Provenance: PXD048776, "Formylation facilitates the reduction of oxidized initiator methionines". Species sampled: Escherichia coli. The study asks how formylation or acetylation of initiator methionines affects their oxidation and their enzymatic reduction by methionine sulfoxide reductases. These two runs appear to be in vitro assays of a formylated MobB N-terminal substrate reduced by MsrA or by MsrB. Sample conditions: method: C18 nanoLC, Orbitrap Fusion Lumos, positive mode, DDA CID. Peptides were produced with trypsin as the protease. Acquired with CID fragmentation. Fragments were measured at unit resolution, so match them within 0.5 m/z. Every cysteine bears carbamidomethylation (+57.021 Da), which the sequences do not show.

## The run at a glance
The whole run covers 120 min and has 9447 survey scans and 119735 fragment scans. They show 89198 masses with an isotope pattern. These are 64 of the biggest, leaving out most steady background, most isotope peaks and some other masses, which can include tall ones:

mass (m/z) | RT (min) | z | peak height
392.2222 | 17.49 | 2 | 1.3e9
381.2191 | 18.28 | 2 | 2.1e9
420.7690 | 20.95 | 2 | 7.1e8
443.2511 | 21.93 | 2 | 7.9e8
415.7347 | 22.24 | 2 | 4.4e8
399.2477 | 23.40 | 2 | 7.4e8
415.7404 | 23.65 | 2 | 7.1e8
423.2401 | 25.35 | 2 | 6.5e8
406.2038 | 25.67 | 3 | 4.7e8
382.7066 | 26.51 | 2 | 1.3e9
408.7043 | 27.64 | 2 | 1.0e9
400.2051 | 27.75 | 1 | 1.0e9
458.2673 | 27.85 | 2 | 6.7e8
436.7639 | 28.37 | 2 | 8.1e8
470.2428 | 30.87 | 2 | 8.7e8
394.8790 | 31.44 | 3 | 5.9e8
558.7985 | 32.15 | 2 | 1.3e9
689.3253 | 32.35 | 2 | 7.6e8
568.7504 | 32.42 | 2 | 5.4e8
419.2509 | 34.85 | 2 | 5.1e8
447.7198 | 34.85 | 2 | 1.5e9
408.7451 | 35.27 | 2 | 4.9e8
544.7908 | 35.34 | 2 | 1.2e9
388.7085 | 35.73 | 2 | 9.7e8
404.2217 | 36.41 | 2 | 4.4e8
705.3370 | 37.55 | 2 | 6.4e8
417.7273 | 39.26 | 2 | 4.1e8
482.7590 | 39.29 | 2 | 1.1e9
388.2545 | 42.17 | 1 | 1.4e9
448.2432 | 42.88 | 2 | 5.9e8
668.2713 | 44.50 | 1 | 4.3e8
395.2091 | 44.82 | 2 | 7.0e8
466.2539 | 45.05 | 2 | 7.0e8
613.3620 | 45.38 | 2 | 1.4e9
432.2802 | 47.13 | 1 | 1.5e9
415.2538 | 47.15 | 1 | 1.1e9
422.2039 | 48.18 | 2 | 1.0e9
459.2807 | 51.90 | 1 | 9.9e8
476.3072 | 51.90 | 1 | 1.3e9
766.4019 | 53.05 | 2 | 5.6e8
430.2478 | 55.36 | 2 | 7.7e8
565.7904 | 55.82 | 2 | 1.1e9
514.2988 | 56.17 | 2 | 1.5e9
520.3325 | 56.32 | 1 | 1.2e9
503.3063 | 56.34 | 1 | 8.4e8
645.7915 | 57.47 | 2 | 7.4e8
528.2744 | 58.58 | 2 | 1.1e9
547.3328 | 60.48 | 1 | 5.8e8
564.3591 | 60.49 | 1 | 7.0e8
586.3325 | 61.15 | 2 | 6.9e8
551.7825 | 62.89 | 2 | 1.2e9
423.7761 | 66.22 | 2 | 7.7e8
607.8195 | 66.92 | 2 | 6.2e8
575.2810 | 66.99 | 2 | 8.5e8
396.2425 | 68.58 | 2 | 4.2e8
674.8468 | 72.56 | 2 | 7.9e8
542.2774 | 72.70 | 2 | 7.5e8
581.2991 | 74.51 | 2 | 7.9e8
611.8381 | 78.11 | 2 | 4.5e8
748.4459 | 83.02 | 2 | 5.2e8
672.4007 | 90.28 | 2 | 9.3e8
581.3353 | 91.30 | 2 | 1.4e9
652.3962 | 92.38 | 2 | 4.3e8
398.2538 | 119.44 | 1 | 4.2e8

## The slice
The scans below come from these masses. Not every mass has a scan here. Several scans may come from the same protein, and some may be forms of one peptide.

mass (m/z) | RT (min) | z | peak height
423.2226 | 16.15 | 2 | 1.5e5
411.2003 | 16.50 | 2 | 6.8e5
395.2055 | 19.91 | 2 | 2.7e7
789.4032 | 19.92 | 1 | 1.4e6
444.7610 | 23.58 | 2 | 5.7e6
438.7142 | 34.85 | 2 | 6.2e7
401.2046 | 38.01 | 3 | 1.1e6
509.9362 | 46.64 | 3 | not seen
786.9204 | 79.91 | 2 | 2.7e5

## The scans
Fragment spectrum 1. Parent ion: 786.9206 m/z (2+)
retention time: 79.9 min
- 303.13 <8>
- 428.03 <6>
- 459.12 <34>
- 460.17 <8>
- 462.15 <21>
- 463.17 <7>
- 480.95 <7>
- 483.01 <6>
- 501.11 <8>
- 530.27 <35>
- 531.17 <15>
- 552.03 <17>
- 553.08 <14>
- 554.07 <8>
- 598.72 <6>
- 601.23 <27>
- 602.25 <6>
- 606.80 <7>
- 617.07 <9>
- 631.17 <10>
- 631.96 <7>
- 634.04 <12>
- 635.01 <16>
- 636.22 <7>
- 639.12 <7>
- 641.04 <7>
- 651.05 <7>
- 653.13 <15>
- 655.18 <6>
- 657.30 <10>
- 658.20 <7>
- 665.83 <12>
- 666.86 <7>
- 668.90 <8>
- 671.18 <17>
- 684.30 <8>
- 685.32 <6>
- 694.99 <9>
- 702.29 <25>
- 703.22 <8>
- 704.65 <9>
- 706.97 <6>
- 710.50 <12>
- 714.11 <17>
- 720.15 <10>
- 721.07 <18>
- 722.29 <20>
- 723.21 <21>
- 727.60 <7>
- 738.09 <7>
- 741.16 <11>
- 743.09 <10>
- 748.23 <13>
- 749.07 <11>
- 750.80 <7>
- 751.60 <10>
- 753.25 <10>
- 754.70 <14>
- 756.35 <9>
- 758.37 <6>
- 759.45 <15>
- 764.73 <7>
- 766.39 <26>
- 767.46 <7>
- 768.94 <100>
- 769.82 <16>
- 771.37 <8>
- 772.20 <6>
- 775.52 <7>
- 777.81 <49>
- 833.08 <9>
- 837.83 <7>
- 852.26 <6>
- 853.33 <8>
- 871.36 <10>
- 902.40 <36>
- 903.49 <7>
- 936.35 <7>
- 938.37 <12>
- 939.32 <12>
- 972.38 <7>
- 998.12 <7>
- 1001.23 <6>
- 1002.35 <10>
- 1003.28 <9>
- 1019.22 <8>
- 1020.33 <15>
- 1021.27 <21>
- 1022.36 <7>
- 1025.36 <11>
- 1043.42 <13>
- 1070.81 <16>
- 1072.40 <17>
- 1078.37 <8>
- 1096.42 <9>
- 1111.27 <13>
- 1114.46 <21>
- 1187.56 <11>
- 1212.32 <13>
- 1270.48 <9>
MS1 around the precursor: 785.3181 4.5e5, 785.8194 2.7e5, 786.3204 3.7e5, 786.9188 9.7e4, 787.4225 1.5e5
Candidate: GASGIDGLLSTAAGVQR
Confidence: 0.99
Protein: 2-succinyl-5-enolpyruvyl-6-hydroxy-3-cyclohexene-1-carboxylate synthase (menD, Q8XDX8)
Labelled peaks: 303.13 -> y2 | 459.12 -> y4 | 460.17 -> y4 13C | 501.11 -> b6 | 530.27 -> y5 | 531.17 -> y5 13C | 601.23 -> y6 | 602.25 -> y6 13C | 653.13 -> b8-H2O | 671.18 -> b8 | 684.30 -> y7-H2O | 702.29 -> y7 | 703.22 -> y7 13C | 756.35 -> a9 | 758.37 -> y16 2+ | 766.39 -> b9-H2O | 767.46 -> b9-H2O 13C | 777.81 -> precursor-H2O 2+ | 853.33 -> b10-H2O | 871.36 -> b10 | 902.40 -> y9 | 903.49 -> y9 13C | 972.38 -> b11 | 1025.36 -> b12-H2O | 1043.42 -> b12 | 1072.40 -> y11 | 1096.42 -> b13-H2O | 1114.46 -> b13 | 1187.56 -> y12 | 1270.48 -> b15

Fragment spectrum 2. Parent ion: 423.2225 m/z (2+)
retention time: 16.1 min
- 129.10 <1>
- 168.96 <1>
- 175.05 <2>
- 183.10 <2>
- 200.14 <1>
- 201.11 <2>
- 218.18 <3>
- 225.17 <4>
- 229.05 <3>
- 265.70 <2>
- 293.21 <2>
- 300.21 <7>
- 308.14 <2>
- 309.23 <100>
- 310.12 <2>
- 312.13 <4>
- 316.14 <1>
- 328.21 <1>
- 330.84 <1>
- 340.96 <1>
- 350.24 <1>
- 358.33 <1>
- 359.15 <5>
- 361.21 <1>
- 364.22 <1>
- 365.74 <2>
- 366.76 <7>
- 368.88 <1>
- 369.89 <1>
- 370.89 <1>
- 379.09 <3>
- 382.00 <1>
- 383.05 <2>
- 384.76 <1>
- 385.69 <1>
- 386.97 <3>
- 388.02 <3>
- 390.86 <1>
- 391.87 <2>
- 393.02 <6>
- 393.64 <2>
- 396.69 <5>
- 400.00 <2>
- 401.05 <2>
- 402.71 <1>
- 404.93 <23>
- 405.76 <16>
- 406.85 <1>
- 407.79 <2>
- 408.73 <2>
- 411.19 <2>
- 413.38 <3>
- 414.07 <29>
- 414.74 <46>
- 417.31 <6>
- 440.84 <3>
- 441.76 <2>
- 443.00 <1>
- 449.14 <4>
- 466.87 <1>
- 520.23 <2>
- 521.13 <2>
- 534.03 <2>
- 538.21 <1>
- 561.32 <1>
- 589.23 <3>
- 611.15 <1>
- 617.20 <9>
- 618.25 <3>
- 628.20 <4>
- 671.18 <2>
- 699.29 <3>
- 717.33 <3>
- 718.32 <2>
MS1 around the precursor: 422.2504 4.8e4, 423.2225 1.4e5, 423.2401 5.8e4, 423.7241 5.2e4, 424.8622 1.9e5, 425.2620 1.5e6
Candidate: LDPAHHR
Confidence: 0.99
Protein: 2-succinyl-5-enolpyruvyl-6-hydroxy-3-cyclohexene-1-carboxylate synthase (menD, Q8XDX8)
Labelled peaks: 229.05 -> b2 | 309.23 -> y5 2+ | 312.13 -> y2 | 366.76 -> y6 2+ | 379.09 -> b4-H2O | 414.07 -> precursor-H2O 2+ | 449.14 -> y3 | 617.20 -> y5 | 618.25 -> y5 13C

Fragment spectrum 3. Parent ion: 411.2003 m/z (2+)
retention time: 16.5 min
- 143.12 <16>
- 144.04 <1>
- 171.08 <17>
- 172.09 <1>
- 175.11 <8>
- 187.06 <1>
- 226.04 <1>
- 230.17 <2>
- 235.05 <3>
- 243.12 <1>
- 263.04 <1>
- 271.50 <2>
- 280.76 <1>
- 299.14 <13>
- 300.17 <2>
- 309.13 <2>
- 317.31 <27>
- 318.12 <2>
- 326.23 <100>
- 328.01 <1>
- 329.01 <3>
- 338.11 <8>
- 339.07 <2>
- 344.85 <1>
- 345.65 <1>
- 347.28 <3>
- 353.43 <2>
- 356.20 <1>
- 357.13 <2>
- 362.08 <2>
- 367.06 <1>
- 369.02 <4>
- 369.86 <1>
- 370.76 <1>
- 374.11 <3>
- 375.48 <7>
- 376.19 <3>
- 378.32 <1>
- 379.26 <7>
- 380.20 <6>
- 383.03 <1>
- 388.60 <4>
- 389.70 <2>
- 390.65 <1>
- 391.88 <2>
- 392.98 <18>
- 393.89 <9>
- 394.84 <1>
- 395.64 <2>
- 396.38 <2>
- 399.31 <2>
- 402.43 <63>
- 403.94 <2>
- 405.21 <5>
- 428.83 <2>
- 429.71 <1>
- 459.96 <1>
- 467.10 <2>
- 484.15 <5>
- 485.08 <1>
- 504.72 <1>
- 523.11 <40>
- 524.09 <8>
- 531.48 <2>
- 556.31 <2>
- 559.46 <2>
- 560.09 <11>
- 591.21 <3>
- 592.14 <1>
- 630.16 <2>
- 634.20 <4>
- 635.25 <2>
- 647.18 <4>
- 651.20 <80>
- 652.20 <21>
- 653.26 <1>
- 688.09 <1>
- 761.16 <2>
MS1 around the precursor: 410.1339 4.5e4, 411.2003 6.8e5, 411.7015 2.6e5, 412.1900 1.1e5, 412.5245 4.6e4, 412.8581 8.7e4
Candidate: AVQNAM[Dioxidation]R
Confidence: 0.90
Protein: Small ribosomal subunit protein uS3 (rpsC, P0A7V5)
Labelled peaks: 143.12 -> a2 | 171.08 -> b2 | 175.11 -> y1 | 299.14 -> b3 | 326.23 -> y5 2+ | 338.11 -> y2 | 402.43 -> precursor-H2O 2+ | 467.10 -> b5-NH3 | 484.15 -> b5 | 485.08 -> b5 13C | 523.11 -> y4 | 524.09 -> y4 13C | 630.16 -> b6-NH3 | 634.20 -> y5-NH3 | 635.25 -> y5-NH3 13C | 647.18 -> b6 | 651.20 -> y5 | 652.20 -> y5 13C

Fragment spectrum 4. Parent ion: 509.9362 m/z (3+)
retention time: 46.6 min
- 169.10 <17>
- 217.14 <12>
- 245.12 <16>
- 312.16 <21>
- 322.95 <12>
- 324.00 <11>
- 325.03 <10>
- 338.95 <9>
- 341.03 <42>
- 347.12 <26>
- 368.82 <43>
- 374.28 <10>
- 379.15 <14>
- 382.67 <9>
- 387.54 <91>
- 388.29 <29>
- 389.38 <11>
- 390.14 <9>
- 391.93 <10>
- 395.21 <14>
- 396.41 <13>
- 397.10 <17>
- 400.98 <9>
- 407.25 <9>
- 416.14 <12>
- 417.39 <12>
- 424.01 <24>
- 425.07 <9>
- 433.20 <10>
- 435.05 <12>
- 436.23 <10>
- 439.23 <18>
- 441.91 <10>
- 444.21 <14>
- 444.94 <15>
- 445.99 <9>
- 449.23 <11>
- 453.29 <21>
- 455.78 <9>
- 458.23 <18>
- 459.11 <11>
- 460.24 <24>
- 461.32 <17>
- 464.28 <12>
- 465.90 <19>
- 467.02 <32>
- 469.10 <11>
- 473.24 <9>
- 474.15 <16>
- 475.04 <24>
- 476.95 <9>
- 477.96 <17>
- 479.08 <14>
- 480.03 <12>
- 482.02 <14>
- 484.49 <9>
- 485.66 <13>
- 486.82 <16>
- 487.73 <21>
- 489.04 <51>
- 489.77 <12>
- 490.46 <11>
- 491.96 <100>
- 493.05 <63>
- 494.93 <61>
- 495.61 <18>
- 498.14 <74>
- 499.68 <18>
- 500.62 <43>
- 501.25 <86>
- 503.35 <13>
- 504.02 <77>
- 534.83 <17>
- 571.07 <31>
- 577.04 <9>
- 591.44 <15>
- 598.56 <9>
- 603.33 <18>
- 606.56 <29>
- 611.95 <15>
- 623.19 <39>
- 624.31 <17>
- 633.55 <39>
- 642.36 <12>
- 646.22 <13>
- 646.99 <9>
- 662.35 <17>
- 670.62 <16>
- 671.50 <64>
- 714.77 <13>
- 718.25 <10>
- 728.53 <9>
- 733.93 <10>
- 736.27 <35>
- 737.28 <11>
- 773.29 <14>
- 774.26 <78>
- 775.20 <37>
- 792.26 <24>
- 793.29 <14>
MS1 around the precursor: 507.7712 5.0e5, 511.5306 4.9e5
Candidate: QTHQTPVIM[Dioxidation]LTAR
Confidence: 0.85
Protein: Transcriptional regulatory protein CpxR (cpxR, P0AE89)
Labelled peaks: 347.12 -> y3 | 368.82 -> y6 2+ | 453.29 -> b8 2+ | 460.24 -> y4 | 504.02 -> precursor-H2O 3+ | 534.83 -> b9 2+ | 591.44 -> b10 2+ | 623.19 -> y5 | 624.31 -> y5 13C | 736.27 -> y6 | 737.28 -> y6 13C | 792.26 -> b7 | 793.29 -> b7 13C

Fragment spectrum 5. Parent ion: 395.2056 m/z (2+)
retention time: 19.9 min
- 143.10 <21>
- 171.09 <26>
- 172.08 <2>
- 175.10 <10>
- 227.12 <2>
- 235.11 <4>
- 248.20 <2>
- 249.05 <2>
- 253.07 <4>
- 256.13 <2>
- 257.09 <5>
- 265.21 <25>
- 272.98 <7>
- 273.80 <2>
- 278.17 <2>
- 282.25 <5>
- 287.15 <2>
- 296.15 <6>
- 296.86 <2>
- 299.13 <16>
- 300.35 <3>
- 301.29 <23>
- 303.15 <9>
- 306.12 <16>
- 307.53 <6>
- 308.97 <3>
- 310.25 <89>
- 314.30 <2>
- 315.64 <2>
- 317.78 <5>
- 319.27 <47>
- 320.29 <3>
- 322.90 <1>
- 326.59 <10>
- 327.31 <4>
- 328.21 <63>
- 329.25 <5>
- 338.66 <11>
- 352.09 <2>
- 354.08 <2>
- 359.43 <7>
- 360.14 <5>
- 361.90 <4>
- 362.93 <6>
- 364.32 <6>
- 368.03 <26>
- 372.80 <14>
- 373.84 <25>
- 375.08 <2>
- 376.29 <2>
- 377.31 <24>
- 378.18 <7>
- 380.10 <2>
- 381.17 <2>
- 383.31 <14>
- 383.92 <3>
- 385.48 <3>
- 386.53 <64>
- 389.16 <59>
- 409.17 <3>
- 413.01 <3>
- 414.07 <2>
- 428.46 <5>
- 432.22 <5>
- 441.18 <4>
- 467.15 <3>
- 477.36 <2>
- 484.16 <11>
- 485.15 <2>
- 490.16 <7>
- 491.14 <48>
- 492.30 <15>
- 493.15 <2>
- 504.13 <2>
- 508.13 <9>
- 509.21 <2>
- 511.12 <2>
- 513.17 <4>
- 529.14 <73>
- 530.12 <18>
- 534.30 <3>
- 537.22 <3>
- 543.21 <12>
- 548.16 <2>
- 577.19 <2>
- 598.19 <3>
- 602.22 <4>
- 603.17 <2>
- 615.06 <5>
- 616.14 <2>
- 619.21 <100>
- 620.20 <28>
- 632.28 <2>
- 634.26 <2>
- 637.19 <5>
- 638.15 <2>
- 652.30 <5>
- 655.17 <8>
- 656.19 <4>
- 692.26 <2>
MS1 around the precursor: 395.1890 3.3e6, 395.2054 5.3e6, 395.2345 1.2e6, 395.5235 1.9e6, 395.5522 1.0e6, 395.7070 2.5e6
Compared with scan 3, this peptide measures about 31.99 Da lighter. Shared peaks include that scan's b2, b3, b5 and y1. Moved by the same mass, divided by the ion's charge: that scan's y2 to 306.12, y4 to 491.14, y5 to 619.21, y5 2+ to 310.25.
Candidate: AVQNAMR
Confidence: 0.99
Protein: Small ribosomal subunit protein uS3 (rpsC, P0A7V5)
Labelled peaks: 143.10 -> a2 | 171.09 -> b2 | 175.10 -> y1 | 299.13 -> b3 | 306.12 -> y2 | 310.25 -> y5 2+ | 377.31 -> y3 | 378.18 -> y3 13C | 386.53 -> precursor-H2O 2+ | 467.15 -> b5-NH3 | 484.16 -> b5 | 485.15 -> b5 13C | 491.14 -> y4 | 492.30 -> y4 13C | 598.19 -> b6-NH3 | 619.21 -> y5 | 620.20 -> y5 13C

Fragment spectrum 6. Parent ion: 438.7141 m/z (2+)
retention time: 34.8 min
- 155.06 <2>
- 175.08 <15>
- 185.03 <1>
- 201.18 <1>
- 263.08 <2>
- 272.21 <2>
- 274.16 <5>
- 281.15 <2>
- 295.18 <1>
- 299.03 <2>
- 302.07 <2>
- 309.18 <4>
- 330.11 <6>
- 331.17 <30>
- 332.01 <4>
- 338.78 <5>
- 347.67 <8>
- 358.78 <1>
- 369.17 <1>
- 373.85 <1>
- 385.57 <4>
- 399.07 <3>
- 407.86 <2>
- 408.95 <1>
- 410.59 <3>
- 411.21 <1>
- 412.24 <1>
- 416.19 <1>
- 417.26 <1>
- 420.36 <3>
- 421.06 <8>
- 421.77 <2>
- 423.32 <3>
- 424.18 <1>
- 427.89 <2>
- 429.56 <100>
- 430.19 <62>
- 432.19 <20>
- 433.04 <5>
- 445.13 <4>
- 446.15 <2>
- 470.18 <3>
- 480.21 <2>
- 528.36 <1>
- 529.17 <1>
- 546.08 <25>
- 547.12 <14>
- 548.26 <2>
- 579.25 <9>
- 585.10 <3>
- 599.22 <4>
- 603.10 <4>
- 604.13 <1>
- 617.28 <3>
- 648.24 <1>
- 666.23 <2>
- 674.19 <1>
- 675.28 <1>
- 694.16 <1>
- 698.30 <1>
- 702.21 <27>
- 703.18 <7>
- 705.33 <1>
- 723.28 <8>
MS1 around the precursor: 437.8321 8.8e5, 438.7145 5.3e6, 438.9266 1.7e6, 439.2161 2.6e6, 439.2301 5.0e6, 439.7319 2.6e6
Candidate: [Gln->pyro-Glu]-QAFDSAVR
Confidence: 0.98
Protein: Uncharacterized protein YfjH (yfjH, P52123)
Labelled peaks: 175.08 -> y1 | 274.16 -> y2 | 302.07 -> a3 | 330.11 -> b3 | 347.67 -> y6 2+ | 429.56 -> precursor-H2O 2+ | 432.19 -> y4 | 433.04 -> y4 13C | 445.13 -> b4 | 585.10 -> b6-H2O | 603.10 -> b6 | 604.13 -> b6 13C | 702.21 -> b7 | 703.18 -> b7 13C

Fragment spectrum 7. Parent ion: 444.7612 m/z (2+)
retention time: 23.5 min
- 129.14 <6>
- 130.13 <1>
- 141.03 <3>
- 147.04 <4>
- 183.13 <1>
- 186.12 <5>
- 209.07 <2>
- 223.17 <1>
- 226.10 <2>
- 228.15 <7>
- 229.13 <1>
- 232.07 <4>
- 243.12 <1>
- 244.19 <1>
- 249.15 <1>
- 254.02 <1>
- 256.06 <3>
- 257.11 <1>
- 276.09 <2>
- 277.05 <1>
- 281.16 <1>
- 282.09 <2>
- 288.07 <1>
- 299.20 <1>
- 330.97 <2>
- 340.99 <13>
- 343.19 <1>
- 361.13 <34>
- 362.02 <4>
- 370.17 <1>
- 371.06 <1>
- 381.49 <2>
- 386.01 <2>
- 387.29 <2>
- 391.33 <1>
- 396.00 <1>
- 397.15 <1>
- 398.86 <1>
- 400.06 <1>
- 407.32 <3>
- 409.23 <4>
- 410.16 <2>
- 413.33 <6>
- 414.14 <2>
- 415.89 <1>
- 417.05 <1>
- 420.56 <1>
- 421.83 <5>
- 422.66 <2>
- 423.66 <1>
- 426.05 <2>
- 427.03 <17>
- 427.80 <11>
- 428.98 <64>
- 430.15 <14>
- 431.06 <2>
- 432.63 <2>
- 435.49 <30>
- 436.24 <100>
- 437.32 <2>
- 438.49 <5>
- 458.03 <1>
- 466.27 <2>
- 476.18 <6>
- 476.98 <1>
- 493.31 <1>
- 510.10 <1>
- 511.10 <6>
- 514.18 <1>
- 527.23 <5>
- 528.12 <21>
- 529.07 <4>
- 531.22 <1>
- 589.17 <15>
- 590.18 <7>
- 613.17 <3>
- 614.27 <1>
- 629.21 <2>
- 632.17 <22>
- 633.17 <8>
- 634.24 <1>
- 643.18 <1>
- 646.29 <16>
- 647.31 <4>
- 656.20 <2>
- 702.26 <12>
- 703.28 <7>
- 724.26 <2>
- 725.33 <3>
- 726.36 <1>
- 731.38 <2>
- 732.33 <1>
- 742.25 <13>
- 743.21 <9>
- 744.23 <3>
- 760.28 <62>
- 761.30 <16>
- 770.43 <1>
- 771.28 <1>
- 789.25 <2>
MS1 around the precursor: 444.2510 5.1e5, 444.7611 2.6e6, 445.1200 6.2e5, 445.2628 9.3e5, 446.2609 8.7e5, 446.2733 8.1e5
Candidate: KNGIDTLK
Confidence: 0.99
Protein: Transcriptional regulatory protein CpxR (cpxR, P0AE89)
Labelled peaks: 147.04 -> y1 | 226.10 -> b2-NH3 | 282.09 -> b3-H2O | 361.13 -> y3 | 362.02 -> y3 13C | 435.49 -> precursor-H2O 2+ | 476.18 -> y4 | 476.98 -> y4 13C | 511.10 -> b5-NH3 | 528.12 -> b5 | 529.07 -> b5 13C | 589.17 -> y5 | 590.18 -> y5 13C | 646.29 -> y6 | 647.31 -> y6 13C | 724.26 -> b7-H2O | 725.33 -> b7-NH3 | 726.36 -> b7-NH3 13C | 742.25 -> b7 | 760.28 -> y7 | 761.30 -> y7 13C

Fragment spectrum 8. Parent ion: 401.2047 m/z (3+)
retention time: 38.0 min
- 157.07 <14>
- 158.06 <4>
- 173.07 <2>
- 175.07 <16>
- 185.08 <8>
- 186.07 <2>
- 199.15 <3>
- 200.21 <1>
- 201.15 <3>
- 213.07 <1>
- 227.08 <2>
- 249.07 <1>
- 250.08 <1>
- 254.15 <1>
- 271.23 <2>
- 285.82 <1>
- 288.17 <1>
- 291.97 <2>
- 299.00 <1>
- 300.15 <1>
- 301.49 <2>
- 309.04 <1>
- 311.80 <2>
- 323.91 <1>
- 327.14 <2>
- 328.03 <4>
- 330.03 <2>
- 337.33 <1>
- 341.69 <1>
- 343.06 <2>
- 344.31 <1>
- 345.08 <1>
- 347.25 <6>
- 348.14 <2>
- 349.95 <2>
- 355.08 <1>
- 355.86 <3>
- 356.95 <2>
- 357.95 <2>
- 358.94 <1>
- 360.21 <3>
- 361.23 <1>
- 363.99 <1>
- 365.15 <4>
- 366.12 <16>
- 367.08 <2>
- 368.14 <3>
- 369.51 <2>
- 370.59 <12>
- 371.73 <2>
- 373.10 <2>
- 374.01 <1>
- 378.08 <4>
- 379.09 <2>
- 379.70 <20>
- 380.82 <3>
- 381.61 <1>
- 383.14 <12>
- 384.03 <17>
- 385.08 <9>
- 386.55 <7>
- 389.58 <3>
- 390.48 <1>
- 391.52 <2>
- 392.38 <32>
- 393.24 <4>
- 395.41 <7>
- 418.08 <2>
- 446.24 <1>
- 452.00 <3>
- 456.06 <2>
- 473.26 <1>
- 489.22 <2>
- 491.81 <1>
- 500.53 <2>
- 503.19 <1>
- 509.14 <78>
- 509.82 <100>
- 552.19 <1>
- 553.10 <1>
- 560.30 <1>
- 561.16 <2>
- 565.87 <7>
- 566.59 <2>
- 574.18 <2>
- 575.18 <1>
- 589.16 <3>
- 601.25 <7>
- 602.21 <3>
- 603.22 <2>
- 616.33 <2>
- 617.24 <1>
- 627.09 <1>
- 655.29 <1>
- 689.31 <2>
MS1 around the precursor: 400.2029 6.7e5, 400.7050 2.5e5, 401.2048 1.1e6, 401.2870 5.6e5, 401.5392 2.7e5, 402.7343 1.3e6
Candidate: AIDM[Dioxidation]HISNLR
Confidence: 0.90
Protein: Transcriptional regulatory protein CpxR (cpxR, P0AE89)
Labelled peaks: 157.07 -> a2 or y1-H2O | 175.07 -> y1 | 185.08 -> b2 | 370.59 -> y6 2+ | 509.14 -> y8 2+ | 565.87 -> y9 2+

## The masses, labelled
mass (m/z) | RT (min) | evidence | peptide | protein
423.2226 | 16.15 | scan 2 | LDPAHHR | menD
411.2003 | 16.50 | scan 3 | AVQNAM[Dioxidation]R | rpsC
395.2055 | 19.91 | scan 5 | AVQNAMR | rpsC
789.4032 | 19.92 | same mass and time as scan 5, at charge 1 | AVQNAMR | rpsC
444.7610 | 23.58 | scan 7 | KNGIDTLK | cpxR
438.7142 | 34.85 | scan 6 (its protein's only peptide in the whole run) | [Gln->pyro-Glu]-QAFDSAVR | yfjH (rests on one peptide)
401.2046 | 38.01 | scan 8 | AIDM[Dioxidation]HISNLR | cpxR
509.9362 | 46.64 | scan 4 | QTHQTPVIM[Dioxidation]LTAR | cpxR
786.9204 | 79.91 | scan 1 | GASGIDGLLSTAAGVQR | menD

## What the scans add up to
- Scans 1 and 2: 2 peptides of 2-succinyl-5-enolpyruvyl-6-hydroxy-3-cyclohexene-1-carboxylate synthase (menD, Q8XDX8). These scans cover residues 316-322 and 414-430 of its 556 residues.
- Scans 4, 7 and 8: 3 peptides of Transcriptional regulatory protein CpxR (cpxR, P0AE89). These scans cover residues 57-64, 68-80 and 196-205 of its 232 residues.